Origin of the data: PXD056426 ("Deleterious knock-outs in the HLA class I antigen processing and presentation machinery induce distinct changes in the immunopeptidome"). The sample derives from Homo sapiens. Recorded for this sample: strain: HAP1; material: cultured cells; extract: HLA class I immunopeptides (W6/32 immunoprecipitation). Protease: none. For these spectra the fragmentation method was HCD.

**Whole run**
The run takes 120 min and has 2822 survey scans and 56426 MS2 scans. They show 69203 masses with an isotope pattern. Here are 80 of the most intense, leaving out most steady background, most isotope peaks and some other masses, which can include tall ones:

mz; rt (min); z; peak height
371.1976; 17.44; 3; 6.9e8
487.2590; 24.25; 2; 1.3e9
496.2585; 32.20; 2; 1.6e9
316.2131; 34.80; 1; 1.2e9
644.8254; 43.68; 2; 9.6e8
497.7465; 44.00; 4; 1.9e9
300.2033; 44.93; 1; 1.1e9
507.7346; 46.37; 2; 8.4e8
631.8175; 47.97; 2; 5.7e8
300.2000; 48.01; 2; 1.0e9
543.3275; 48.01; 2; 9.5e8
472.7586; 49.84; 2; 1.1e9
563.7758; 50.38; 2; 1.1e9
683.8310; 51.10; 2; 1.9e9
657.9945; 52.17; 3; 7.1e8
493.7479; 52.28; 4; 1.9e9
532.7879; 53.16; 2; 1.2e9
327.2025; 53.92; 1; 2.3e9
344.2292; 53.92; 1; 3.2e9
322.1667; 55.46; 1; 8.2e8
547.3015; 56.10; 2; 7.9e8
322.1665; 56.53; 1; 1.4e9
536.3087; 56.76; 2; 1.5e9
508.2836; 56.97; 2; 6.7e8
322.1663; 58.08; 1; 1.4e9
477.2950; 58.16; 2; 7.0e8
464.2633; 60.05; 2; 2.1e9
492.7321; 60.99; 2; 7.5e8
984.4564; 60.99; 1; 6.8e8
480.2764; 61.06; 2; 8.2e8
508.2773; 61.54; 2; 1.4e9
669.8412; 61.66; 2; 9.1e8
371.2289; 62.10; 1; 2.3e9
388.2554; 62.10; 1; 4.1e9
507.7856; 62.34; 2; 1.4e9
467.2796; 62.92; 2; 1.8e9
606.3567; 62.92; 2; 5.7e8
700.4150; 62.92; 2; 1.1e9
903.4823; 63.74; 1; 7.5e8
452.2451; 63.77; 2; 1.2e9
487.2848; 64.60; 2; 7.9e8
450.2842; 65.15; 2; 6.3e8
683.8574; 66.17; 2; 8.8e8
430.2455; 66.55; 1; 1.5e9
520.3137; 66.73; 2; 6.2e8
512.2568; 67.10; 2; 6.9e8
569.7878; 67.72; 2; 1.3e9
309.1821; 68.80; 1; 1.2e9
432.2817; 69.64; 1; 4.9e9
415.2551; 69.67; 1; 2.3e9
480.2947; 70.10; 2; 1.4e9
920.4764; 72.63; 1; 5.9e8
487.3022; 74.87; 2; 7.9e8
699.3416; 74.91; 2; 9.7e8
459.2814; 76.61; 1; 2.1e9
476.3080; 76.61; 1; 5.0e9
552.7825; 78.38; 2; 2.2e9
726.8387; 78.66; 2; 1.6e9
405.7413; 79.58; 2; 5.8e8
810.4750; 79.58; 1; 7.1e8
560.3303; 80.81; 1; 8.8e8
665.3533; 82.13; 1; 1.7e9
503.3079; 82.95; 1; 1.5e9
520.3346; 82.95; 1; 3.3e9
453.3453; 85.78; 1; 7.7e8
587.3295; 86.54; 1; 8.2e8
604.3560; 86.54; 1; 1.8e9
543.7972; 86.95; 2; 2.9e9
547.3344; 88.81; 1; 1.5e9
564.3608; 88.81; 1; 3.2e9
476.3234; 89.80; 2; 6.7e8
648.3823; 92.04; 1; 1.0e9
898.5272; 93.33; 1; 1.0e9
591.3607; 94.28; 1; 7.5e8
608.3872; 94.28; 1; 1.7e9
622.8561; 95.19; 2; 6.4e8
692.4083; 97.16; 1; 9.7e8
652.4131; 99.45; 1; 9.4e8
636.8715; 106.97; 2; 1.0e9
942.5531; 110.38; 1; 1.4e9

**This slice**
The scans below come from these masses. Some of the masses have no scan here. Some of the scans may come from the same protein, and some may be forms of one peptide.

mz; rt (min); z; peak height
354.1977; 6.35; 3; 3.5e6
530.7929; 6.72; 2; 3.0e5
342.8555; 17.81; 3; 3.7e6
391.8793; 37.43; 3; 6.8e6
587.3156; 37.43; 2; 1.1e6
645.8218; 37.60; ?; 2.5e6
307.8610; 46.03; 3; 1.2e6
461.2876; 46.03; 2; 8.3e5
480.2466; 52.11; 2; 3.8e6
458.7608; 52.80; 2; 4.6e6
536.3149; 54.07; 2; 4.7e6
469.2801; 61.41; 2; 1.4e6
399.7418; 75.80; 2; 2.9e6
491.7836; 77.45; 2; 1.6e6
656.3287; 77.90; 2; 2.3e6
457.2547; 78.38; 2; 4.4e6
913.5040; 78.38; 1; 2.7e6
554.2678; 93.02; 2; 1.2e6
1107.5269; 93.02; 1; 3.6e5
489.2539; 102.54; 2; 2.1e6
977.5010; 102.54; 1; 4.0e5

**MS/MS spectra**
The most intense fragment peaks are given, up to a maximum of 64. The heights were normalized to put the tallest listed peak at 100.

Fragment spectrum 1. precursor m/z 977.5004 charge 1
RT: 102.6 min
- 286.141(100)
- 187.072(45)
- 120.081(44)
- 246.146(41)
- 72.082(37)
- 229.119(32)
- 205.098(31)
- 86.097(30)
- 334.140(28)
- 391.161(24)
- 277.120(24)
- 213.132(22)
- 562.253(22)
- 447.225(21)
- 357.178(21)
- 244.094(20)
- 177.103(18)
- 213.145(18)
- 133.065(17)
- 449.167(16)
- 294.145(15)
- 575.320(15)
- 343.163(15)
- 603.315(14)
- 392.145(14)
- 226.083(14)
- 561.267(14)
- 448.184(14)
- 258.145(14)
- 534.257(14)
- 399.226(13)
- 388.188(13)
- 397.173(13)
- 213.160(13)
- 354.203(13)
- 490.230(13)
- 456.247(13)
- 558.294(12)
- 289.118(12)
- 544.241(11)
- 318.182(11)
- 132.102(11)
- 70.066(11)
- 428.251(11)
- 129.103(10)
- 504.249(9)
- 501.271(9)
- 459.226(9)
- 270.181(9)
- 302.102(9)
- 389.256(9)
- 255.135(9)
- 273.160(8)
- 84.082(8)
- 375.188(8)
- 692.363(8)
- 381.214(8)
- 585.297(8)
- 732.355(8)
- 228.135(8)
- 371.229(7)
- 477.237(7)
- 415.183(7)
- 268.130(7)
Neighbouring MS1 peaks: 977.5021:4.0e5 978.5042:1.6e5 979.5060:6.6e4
Suggested sequence: GEVLGFENL (0.99)
Fragment assignments: b3 (286.141) | b2 (187.072) | immonium F (120.081) | y2 (246.146) | immonium V (72.082) | EV internal (229.119) | GF internal (205.098) | immonium L/I (86.097) | GFE internal (334.140) | FEN internal (391.161) | FE internal (277.120) | y5-NH3 (562.253) | LGFE internal (447.225) | y3-H2O (357.178) | EN internal (244.094) | GF-CO internal (177.103) | a6 (575.320) | b6 (603.315) | EN-H2O internal (226.083) | y5-H2O (561.267) | GFEN internal (448.184) | a3 (258.145) | b4 (399.226) | VL internal (213.160) | b5 (456.247) | LGF internal (318.182) | y1 (132.102) | a5 (428.251) | y4-H2O (504.249) | VLG internal (270.181) | y3 (375.188) | y6 (692.363) | b4-H2O (381.214) | b7 (732.355) | y2-H2O (228.135) | a4 (371.229)

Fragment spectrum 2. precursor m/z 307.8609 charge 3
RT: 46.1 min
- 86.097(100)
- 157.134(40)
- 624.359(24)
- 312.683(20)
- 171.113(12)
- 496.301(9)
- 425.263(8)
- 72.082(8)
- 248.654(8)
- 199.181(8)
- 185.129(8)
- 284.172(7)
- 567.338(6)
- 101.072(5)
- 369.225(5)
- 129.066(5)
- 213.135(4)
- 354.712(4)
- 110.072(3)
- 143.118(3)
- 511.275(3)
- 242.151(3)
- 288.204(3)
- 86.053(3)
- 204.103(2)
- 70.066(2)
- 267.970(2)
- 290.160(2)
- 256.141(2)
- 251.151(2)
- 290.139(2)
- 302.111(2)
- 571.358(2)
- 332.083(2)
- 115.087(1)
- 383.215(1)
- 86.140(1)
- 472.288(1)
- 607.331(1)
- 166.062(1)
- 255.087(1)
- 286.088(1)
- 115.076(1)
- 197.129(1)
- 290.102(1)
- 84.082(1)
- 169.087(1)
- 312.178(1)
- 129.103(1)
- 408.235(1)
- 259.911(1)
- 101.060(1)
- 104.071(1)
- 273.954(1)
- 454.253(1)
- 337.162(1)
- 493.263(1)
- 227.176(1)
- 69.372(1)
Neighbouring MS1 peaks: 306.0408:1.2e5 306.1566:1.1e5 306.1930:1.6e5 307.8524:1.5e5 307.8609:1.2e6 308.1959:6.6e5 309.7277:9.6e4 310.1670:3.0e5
Suggested sequence: ALLGAAHRL (0.99)
Fragment assignments: immonium L/I (86.097) | a2 (157.134) | y6 (624.359) | y6++ (312.683) | LG internal (171.113) | y4 (496.301) | y3 (425.263) | y4++ (248.654) | LL-CO internal (199.181) | b2 (185.129) | y5++ (284.172) | y5 (567.338) | GA-CO internal (101.072) | y7++ (369.225) | GA internal (129.066) | y3++ (213.135) | immonium H (110.072) | LG-CO internal (143.118) | LGA internal (242.151) | y2 (288.204) | y6-NH3 (607.331) | y3-NH3 (408.235) | GAAH internal (337.162) | LL internal (227.176)

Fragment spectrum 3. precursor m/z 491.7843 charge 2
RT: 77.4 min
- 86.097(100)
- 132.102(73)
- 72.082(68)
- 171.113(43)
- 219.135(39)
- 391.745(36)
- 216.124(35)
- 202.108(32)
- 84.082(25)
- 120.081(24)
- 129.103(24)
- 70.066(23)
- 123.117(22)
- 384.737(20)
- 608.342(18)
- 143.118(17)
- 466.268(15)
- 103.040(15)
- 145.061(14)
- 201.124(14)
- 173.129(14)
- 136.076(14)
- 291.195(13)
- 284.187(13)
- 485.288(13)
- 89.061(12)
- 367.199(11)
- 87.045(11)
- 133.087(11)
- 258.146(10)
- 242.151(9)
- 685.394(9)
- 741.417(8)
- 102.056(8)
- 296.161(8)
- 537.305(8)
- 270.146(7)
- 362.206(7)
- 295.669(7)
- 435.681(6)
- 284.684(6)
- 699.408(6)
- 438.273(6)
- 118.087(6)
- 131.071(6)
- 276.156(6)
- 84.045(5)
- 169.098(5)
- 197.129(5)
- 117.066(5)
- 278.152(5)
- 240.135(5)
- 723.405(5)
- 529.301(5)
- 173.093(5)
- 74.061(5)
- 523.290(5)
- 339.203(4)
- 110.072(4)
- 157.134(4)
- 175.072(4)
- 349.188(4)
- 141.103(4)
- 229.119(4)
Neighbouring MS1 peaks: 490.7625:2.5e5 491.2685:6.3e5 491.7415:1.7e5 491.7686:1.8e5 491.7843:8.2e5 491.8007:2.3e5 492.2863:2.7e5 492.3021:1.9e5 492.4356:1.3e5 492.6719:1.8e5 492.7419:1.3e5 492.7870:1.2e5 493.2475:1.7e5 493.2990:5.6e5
Suggested sequence: VAAPPTAVGSL (0.99)
Fragment assignments: immonium L/I (86.097) | y1 (132.102) | immonium V (72.082) | b2 (171.113) | y2 (219.135) | immonium P (70.066) | b7 (608.342) | a2 (143.118) | PPTAV internal (466.268) | GS internal (145.061) | y2-H2O (201.124) | APPT internal (367.199) | y3-H2O (258.146) | b3 (242.151) | y8 (741.417) | PPT internal (296.161) | b6 (537.305) | PTA internal (270.146) | y3 (276.156) | AP internal (169.098) | GS-CO internal (117.066) | PPT-H2O internal (278.152) | AAP internal (240.135) | y8-H2O (723.405) | y6-H2O (529.301) | TA internal (173.093) | immonium T (74.061) | PPTAVG internal (523.290) | b4 (339.203) | AP-CO internal (141.103)

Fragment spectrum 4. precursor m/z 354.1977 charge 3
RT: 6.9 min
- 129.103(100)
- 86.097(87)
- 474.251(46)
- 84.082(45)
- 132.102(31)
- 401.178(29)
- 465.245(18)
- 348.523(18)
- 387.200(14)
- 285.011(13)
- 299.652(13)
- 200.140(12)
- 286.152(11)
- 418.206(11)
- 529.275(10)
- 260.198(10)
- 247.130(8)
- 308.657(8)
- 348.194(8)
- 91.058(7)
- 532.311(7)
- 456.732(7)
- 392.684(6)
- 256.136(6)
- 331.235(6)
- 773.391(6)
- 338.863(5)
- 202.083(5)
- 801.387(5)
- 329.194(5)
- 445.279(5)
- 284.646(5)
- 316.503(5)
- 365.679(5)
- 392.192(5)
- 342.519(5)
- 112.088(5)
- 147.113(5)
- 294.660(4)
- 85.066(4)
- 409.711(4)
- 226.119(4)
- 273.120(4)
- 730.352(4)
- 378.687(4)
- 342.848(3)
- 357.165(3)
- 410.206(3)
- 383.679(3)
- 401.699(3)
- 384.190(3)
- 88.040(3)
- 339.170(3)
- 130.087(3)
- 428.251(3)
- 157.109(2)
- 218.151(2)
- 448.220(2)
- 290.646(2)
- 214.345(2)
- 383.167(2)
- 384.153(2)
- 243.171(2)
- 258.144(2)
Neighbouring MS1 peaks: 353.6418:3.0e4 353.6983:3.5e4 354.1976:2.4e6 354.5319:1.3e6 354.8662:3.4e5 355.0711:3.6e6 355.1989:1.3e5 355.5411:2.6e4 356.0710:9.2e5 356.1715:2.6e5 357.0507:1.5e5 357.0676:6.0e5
Suggested sequence: REDKSNAKL (0.99)
Fragment assignments: immonium L/I (86.097) | immonium K-NH3 (84.082) | y1 (132.102) | b3 (401.178) | b8++ (465.245) | p-NH3+++ (348.523) | b5-H2O++ (299.652) | AK internal (200.140) | b2 (286.152) | b4 (529.275) | y2 (260.198) | b5++ (308.657) | p-H2O+++ (348.194) | y5 (532.311) | b8-NH3++ (456.732) | b7-NH3++ (392.684) | b4-H2O++ (256.136) | y3 (331.235) | a7 (773.391) | SN internal (202.083) | b7 (801.387) | y4 (445.279) | b6++ (365.679) | b7-H2O++ (392.192) | immonium R-NH3 (112.088) | SNA internal (273.120) | b6 (730.352) | b6-NH3++ (357.165) | immonium D (88.040) | y4-NH3 (428.251) | b3-H2O (383.167) | b3-NH3 (384.153) | y2-NH3 (243.171) | y5-NH3++ (258.144)

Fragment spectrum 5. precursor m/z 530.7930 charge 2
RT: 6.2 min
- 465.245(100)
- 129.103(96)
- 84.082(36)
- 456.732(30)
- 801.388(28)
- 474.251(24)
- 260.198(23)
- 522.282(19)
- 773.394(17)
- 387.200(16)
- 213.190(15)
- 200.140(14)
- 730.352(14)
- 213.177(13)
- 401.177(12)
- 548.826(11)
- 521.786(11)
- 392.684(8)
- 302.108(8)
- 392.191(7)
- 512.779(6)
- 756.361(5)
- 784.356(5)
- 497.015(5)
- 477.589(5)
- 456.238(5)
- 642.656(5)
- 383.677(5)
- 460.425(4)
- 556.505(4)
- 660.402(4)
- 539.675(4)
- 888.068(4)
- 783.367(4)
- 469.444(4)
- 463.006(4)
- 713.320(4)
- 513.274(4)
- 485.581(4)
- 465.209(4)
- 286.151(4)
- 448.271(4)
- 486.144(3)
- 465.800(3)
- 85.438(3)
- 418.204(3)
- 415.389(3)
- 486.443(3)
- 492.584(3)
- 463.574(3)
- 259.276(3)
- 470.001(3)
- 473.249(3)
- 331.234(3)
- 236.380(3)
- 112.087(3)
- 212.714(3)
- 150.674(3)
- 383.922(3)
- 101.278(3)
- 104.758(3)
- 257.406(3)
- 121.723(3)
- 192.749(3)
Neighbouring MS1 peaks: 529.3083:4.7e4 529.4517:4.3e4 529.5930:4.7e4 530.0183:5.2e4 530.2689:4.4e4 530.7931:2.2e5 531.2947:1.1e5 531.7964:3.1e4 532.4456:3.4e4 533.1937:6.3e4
The same neutral mass as scan 4, at another charge. Shared peaks include that scan's b2, b3, b6, b7, b8++, y2 and y3.
Suggested sequence: REDKSNAKL (0.98)
Fragment assignments: b8++ (465.245) | immonium K-NH3 (84.082) | b8-NH3++ (456.732) | b7 (801.388) | y2 (260.198) | p-NH3++ (522.282) | a7 (773.394) | AK internal (200.140) | b6 (730.352) | b3 (401.177) | p-H2O++ (521.786) | b7-NH3++ (392.684) | b7-H2O++ (392.191) | b7-NH3 (784.356) | b8-H2O++ (456.238) | y6 (660.402) | b7-H2O (783.367) | b6-NH3 (713.320) | b2 (286.151) | y3 (331.234) | immonium R-NH3 (112.087)

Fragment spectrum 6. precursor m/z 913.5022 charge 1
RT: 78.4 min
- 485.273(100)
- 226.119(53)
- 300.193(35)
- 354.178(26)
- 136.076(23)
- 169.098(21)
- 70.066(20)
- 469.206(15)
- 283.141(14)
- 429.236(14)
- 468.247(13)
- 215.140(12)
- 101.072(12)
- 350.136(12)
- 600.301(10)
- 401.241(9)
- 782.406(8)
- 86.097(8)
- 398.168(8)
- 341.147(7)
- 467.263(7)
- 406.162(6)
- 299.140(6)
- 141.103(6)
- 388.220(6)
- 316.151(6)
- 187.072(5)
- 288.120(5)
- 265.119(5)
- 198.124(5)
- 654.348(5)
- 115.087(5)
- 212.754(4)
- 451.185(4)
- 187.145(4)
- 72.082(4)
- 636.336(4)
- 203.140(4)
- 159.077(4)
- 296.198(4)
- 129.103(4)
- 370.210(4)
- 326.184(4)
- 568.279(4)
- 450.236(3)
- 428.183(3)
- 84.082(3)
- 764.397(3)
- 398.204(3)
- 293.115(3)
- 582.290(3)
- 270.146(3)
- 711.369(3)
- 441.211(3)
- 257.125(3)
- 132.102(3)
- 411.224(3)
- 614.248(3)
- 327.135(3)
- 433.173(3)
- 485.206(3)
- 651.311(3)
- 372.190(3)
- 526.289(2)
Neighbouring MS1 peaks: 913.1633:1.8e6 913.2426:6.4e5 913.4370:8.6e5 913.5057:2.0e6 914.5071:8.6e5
Suggested sequence: LTVDPQGAL (0.99)
Fragment assignments: y5 (485.273) | PQGA internal (354.178) | immonium P (70.066) | PQG internal (283.141) | b4 (429.236) | y5-NH3 (468.247) | b2 (215.140) | immonium Q (101.072) | y6 (600.301) | a4 (401.241) | b8 (782.406) | immonium L/I (86.097) | DPQG internal (398.168) | DPQ internal (341.147) | y4 (388.220) | TVD internal (316.151) | b6 (654.348) | a2 (187.145) | immonium V (72.082) | b6-H2O (636.336) | y2 (203.140) | y4-H2O (370.210) | b8-H2O (764.397) | y6-H2O (582.290) | b7 (711.369) | QGA internal (257.125) | y1 (132.102) | b4-H2O (411.224) | b5 (526.289)

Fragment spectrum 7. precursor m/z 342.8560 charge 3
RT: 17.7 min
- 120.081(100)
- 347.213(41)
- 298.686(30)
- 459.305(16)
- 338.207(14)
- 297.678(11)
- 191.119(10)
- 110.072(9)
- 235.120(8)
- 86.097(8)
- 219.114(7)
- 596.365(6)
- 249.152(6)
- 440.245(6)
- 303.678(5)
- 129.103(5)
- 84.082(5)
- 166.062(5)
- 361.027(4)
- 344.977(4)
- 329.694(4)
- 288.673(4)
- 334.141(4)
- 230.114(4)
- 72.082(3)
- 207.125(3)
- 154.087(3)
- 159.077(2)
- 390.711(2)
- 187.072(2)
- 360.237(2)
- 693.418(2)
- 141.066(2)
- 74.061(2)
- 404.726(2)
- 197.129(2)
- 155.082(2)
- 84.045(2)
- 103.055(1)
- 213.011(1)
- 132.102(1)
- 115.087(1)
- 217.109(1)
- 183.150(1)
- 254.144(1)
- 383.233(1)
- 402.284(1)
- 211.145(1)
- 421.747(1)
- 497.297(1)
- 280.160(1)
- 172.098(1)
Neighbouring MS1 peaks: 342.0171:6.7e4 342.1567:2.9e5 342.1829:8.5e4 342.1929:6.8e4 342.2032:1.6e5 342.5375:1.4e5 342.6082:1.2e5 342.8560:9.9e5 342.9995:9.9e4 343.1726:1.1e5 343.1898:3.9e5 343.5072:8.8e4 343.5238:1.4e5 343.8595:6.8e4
Suggested sequence: FADPHGKRV (0.99)
Fragment assignments: immonium F (120.081) | y6++ (347.213) | y5++ (298.686) | y4 (459.305) | a2 (191.119) | immonium H (110.072) | PH internal (235.120) | b2 (219.114) | y5 (596.365) | y8++ (440.245) | immonium K-NH3 (84.082) | b3 (334.141) | immonium V (72.082) | PH-CO internal (207.125) | AD-CO internal (159.077) | AD internal (187.072) | y6 (693.418) | y7++ (404.726) | y3 (402.284)

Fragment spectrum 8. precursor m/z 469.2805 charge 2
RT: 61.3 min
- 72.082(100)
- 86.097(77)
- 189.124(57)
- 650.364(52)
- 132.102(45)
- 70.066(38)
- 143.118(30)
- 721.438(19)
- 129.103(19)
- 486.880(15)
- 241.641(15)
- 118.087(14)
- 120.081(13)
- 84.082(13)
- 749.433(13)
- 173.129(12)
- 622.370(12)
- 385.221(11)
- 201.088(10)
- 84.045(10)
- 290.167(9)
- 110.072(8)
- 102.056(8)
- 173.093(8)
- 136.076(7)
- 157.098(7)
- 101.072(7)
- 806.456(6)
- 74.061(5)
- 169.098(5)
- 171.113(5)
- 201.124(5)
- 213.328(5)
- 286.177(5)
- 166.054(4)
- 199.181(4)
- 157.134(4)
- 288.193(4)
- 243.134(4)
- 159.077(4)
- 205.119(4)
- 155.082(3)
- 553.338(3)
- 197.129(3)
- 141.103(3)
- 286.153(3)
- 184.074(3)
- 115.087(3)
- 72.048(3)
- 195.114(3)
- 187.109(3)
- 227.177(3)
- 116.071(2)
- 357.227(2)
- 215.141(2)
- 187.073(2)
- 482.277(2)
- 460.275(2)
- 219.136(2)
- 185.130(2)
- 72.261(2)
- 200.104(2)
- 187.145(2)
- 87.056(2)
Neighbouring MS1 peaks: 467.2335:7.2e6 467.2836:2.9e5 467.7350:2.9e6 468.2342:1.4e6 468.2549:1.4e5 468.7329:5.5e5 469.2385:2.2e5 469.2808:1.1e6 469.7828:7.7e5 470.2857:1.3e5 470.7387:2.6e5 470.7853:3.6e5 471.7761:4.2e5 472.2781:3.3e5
Suggested sequence: REVPPAVGL (0.99)
Fragment assignments: immonium V (72.082) | immonium L/I (86.097) | y2 (189.124) | b6 (650.364) | y1 (132.102) | immonium P (70.066) | a7 (721.438) | VG-CO internal (129.103) | b4++ (241.641) | b7 (749.433) | a6 (622.370) | b3 (385.221) | immonium E-H2O (84.045) | b5++ (290.167) | immonium E (102.056) | VG internal (157.098) | b8 (806.456) | PA internal (169.098) | y2-H2O (171.113) | y3 (288.193) | y6 (553.338) | VP internal (197.129) | PA-CO internal (141.103) | b2 (286.153) | PP internal (195.114) | a3 (357.227) | b4 (482.277) | p-H2O++ (460.275)

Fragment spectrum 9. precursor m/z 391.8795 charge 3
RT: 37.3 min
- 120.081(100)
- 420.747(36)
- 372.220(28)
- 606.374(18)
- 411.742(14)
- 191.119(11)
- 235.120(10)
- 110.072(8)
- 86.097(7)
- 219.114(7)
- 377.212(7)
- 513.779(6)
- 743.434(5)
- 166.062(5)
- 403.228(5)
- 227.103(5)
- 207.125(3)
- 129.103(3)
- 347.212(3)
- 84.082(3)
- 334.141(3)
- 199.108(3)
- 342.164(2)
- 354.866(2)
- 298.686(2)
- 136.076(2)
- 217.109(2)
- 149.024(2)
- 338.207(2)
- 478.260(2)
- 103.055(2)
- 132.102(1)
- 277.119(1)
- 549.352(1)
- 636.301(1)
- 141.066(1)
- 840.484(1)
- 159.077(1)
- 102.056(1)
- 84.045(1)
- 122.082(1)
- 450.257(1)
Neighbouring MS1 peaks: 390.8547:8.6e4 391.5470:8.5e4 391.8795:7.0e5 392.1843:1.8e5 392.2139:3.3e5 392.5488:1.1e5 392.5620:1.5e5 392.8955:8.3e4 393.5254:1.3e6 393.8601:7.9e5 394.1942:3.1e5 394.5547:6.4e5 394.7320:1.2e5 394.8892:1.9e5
Compared with scan 7, the neutral mass is about 147.07 Da heavier. Shared peaks include scan 7's b2 and b3. Shifted by that mass, divided by the ion's charge: that scan's y3 to 549.352 (y4 here), y4 to 606.374 (y5 here), y5 to 743.434 (y6 here), y5++ to 372.220 (y6++ here), y6 to 840.484 (y7 here).
Suggested sequence: FADPHGKRVF (0.99)
Fragment assignments: immonium F (120.081) | y7++ (420.747) | y6++ (372.220) | y5 (606.374) | a2 (191.119) | PH internal (235.120) | immonium H (110.072) | b2 (219.114) | y9++ (513.779) | y6 (743.434) | PH-CO internal (207.125) | immonium K-NH3 (84.082) | b3 (334.141) | y8++ (478.260) | y4 (549.352) | y7 (840.484)

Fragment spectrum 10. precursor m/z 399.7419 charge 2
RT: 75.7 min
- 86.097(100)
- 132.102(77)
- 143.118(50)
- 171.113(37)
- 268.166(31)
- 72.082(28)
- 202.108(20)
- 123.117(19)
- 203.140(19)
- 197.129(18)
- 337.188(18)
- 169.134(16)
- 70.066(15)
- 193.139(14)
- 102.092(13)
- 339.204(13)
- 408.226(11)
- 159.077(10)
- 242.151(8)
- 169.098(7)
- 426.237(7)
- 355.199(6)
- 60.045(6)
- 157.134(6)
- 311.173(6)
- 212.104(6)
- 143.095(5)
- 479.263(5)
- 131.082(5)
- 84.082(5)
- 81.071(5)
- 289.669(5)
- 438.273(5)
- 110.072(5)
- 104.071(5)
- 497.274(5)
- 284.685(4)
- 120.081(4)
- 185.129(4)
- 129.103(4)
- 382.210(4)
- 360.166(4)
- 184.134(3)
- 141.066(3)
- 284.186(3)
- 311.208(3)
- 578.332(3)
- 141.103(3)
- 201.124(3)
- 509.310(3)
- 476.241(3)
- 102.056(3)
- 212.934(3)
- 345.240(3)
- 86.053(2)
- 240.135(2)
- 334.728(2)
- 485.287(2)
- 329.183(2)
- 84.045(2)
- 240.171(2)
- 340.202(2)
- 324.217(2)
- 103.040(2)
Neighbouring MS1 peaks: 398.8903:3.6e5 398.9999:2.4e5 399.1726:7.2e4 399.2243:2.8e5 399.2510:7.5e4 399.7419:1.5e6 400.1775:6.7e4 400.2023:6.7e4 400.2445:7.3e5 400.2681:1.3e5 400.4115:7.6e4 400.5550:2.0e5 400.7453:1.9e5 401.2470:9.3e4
Suggested sequence: AVAPVASAL (0.60); else LAGSAPVAI (0.30); else LGAPGTVAL (0.05)
More than one sequence is compatible with the scan.
Fragment assignments (top candidate): immonium L/I (86.097) | y1 (132.102) | a2 (143.118) | b2 (171.113) | VAP internal (268.166) | immonium V (72.082) | y2 (203.140) | PV internal (197.129) | PV-CO internal (169.134) | immonium P (70.066) | b4 (339.204) | AS internal (159.077) | b3 (242.151) | AP internal (169.098) | PVASA internal (426.237) | PVAS internal (355.199) | immonium S (60.045) | AS-CO internal (131.082) | b5 (438.273) | y2-H2O (185.129) | AS-H2O internal (141.066) | a4 (311.208) | b7-H2O (578.332) | AP-CO internal (141.103) | b6 (509.310) | VASA internal (329.183)

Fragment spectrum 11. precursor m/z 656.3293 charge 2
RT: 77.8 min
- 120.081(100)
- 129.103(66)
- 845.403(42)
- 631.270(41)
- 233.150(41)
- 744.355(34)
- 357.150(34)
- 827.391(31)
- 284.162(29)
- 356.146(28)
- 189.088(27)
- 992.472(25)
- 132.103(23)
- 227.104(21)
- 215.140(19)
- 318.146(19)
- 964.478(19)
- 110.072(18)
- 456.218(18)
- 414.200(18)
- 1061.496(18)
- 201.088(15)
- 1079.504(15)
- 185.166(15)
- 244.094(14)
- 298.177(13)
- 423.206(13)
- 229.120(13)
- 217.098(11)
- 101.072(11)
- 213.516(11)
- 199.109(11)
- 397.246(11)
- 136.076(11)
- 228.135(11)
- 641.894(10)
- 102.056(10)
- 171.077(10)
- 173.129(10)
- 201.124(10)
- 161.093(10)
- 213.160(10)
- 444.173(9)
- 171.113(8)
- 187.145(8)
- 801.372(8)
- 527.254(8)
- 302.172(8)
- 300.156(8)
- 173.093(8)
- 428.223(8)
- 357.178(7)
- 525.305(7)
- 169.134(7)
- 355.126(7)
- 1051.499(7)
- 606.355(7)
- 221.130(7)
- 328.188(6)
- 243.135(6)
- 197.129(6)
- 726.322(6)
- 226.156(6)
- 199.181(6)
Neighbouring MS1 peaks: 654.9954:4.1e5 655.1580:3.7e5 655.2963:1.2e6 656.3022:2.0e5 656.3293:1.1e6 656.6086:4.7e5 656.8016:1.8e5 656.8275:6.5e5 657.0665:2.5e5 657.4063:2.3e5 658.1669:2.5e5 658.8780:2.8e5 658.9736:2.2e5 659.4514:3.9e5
Suggested sequence: RETEDITFSTL (0.99)
Fragment assignments: immonium F (120.081) | b7 (845.403) | b5 (631.270) | y2 (233.150) | b6 (744.355) | b7-H2O (827.391) | b8 (992.472) | y1 (132.103) | y2-H2O (215.140) | a8 (964.478) | b7-H2O++ (414.200) | b9-H2O (1061.496) | b9 (1079.504) | b7++ (423.206) | immonium E (102.056) | y3-H2O (302.172)

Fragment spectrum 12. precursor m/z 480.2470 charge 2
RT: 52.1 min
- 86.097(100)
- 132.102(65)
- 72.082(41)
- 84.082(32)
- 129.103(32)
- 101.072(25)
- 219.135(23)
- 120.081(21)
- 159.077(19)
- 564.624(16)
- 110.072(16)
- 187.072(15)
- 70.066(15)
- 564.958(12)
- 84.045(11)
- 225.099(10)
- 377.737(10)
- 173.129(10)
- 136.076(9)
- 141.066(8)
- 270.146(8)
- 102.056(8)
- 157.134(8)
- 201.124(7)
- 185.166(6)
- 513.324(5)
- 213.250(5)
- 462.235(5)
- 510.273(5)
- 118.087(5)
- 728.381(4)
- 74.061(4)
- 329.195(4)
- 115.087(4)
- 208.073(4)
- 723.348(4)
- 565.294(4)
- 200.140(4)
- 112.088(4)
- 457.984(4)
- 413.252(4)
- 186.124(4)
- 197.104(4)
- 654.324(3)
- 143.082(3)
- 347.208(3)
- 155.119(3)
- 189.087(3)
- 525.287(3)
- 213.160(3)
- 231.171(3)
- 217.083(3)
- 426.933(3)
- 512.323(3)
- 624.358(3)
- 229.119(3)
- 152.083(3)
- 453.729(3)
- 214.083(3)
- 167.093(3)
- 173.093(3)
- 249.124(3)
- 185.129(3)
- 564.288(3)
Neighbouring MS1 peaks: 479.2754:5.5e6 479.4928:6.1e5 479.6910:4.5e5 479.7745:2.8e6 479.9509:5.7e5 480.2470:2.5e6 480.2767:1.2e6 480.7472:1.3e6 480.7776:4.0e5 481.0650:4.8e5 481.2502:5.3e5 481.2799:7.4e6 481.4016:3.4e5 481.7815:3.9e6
Suggested sequence: KAFYSGSSL (0.99)
Fragment assignments: immonium L/I (86.097) | y1 (132.102) | immonium K-NH3 (84.082) | y2 (219.135) | immonium F (120.081) | immonium Y (136.076) | y2-H2O (201.124) | b4 (510.273) | b3-H2O (329.195) | b7-H2O (723.348) | b2 (200.140) | b6 (654.324) | b3 (347.208)

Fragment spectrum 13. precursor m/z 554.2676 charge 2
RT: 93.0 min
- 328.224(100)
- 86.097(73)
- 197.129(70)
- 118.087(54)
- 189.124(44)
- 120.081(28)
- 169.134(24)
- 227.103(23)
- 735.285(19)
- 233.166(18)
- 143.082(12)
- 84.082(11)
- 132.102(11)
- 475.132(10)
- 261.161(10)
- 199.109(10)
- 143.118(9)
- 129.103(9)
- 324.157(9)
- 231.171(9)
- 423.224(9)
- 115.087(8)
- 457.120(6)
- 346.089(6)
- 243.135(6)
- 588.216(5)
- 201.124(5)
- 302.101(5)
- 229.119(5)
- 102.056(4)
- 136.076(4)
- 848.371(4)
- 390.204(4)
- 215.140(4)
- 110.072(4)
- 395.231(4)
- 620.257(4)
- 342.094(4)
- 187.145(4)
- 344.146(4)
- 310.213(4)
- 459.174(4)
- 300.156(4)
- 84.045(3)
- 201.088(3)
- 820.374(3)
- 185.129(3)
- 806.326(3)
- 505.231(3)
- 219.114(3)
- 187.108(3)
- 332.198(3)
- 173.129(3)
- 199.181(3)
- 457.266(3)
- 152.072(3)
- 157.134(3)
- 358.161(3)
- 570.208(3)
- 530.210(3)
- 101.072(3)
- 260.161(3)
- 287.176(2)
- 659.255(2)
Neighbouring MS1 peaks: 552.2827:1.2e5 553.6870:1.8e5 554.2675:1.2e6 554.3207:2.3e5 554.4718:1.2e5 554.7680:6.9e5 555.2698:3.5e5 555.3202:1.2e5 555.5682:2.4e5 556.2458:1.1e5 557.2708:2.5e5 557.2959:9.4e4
Suggested sequence: FLEDDDIAAV (0.99)
Fragment assignments: immonium L/I (86.097) | y1 (118.087) | y2 (189.124) | immonium F (120.081) | b6 (735.285) | a2 (233.166) | EDDD internal (475.132) | b2 (261.161) | DDD internal (346.089) | immonium E (102.056) | b7 (848.371) | b3 (390.204) | b5 (620.257) | DDI internal (344.146) | DDDI internal (459.174) | DIA internal (300.156) | immonium E-H2O (84.045) | a7 (820.374) | b4 (505.231) | LED internal (358.161) | y3 (260.161)

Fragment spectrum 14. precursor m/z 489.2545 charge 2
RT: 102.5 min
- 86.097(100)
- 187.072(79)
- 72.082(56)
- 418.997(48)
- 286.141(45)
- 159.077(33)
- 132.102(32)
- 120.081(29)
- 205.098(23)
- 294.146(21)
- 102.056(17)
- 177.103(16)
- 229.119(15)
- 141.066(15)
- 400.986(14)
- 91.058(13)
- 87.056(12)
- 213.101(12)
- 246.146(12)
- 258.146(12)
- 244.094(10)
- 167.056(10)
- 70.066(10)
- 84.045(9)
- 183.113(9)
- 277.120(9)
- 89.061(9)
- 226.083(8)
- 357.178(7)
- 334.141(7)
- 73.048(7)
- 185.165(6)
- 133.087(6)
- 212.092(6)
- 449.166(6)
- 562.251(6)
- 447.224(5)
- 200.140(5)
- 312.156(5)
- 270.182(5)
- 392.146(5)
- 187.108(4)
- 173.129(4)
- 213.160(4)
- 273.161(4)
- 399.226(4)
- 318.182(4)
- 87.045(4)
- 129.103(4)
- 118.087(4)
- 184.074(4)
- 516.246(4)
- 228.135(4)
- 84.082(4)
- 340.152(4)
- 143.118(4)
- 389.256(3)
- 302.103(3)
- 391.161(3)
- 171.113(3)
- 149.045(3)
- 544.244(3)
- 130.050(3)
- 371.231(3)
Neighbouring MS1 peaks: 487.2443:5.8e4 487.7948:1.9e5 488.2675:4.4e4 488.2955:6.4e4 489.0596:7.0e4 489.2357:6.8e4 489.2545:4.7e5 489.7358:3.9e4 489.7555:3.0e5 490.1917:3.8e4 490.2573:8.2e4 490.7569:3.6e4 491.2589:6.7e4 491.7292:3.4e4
The same neutral mass as scan 1, in a different charge state and at about the same time. Recurring here: scan 1's b2, b3, b4, y1 and y2.
Suggested sequence: GEVLGFENL (0.99)
Fragment assignments: immonium L/I (86.097) | b2 (187.072) | immonium V (72.082) | b3 (286.141) | a2 (159.077) | y1 (132.102) | immonium F (120.081) | GF internal (205.098) | immonium E (102.056) | GF-CO internal (177.103) | y2-NH3 (229.119) | immonium N (87.056) | y2 (246.146) | a3 (258.146) | EN internal (244.094) | immonium E-H2O (84.045) | FE internal (277.120) | EN-H2O internal (226.083) | y3-H2O (357.178) | GFE internal (334.141) | VL-CO internal (185.165) | y5-NH3 (562.251) | LGFE internal (447.224) | VLG internal (270.182) | VL internal (213.160) | b4 (399.226) | LGF internal (318.182) | y2-H2O (228.135) | LG-CO internal (143.118) | FEN internal (391.161) | LG internal (171.113) | a4 (371.231)

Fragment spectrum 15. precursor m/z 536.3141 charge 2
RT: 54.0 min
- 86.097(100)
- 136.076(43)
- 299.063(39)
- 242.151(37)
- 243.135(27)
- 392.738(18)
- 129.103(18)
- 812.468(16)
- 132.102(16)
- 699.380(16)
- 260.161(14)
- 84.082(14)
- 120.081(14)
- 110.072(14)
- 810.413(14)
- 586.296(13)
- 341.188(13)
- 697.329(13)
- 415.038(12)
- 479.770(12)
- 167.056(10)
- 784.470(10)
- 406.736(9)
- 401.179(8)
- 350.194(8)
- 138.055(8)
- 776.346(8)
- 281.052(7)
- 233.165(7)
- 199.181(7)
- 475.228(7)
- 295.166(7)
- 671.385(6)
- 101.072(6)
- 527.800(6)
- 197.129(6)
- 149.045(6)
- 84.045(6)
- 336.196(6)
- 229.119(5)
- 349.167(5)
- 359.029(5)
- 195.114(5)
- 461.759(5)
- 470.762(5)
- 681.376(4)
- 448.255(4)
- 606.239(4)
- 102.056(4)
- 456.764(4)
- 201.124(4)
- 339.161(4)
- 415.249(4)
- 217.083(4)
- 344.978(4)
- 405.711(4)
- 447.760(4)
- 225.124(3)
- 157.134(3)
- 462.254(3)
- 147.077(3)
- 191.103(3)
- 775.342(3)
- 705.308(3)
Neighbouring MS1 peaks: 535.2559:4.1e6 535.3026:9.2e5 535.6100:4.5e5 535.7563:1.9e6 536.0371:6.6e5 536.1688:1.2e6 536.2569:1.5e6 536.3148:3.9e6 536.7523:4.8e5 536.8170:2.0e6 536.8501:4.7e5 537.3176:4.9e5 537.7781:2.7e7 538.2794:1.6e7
Suggested sequence: REDGKIIQL (0.95)
Fragment assignments: immonium L/I (86.097) | y2-H2O (242.151) | y2-NH3 (243.135) | b7 (812.468) | y1 (132.102) | b6 (699.380) | y2 (260.161) | immonium K-NH3 (84.082) | b5 (586.296) | b6-H2O++ (341.188) | a7 (784.470) | b7++ (406.736) | b3 (401.179) | b6++ (350.194) | a6 (671.385) | immonium Q (101.072) | p-NH3++ (527.800) | immonium E-H2O (84.045) | b8-H2O++ (461.759) | b8++ (470.762) | b6-H2O (681.376) | immonium E (102.056) | b8-NH3++ (462.254)

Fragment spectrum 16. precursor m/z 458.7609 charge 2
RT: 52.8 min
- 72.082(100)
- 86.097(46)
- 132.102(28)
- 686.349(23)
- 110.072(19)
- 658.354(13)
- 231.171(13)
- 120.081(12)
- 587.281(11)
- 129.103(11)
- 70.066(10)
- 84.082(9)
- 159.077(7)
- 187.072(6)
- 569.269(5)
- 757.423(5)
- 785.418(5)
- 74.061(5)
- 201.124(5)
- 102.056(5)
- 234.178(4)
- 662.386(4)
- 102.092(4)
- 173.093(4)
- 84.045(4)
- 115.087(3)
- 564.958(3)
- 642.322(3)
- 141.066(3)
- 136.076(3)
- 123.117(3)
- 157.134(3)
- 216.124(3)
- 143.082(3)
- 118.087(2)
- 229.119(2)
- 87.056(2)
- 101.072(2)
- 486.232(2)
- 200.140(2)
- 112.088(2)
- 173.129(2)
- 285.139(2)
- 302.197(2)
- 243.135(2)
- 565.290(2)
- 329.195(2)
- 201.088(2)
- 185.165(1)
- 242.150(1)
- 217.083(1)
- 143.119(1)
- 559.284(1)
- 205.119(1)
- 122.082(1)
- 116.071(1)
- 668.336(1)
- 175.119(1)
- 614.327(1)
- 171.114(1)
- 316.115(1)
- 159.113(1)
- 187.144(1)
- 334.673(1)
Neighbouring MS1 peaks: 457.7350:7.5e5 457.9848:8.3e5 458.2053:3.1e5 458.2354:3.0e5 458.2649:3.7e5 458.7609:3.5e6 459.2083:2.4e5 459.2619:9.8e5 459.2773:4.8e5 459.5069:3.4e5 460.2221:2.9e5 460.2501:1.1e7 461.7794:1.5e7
Suggested sequence: REAETVVL (0.75); else something else (0.25)
Fragment assignments: immonium V (72.082) | immonium L/I (86.097) | y1 (132.102) | b6 (686.349) | a6 (658.354) | y2 (231.171) | b5 (587.281) | b5-H2O (569.269) | a7 (757.423) | b7 (785.418) | immonium T (74.061) | TV internal (201.124) | immonium E (102.056) | EA-CO internal (173.093) | immonium E-H2O (84.045) | b4 (486.232) | immonium R-NH3 (112.088) | TV-CO internal (173.129) | b5-H2O++ (285.139) | a3 (329.195) | EA internal (201.088) | a5 (559.284) | b6-H2O (668.336) | b6-H2O++ (334.673)

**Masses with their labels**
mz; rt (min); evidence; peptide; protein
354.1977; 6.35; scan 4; REDKSNAKL; UHRF1
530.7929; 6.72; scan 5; REDKSNAKL; UHRF1
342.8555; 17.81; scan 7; FADPHGKRV; CLASP2
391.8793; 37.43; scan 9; FADPHGKRVF; CLASP2
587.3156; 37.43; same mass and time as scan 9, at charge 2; FADPHGKRVF; CLASP2
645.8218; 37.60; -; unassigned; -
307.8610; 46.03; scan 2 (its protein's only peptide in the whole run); ALLGAAHRL; ILVBL (rests on one peptide)
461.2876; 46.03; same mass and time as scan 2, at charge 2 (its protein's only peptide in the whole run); ALLGAAHRL; ILVBL (rests on one peptide)
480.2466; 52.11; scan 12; KAFYSGSSL; ZNF345
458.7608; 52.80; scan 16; REAETVVL (uncertain); SUCO, if the peptide is right
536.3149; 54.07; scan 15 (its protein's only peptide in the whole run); REDGKIIQL; TRPM3 (rests on one peptide)
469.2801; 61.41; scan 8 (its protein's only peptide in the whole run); REVPPAVGL; POMK (rests on one peptide)
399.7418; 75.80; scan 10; AVAPVASAL (uncertain); MAZ, if the peptide is right
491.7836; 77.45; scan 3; VAAPPTAVGSL; MAZ
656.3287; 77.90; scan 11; RETEDITFSTL; GFPT2
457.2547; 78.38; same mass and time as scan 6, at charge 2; LTVDPQGAL; IPO9
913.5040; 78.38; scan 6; LTVDPQGAL; IPO9
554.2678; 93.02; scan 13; FLEDDDIAAV; GFPT2
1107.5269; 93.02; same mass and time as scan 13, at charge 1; FLEDDDIAAV; GFPT2
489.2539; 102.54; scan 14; GEVLGFENL; IPO9
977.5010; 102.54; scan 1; GEVLGFENL; IPO9

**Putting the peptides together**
- Scans 1, 6 and 14: 2 peptides of Importin-9 (IPO9, Q96P70). These scans cover residues 63-71 and 324-332 of its 1041 residues.
- Scans 7 and 9: 2 peptides of CLIP-associating protein 2 (CLASP2, O75122). These scans cover residues 703-712 of its 1294 residues.
- Scans 11 and 13: 2 peptides of Glutamine--fructose-6-phosphate aminotransferase [isomerizing] 2 (GFPT2, O94808). These scans cover residues 160-170 and 276-285 of its 682 residues.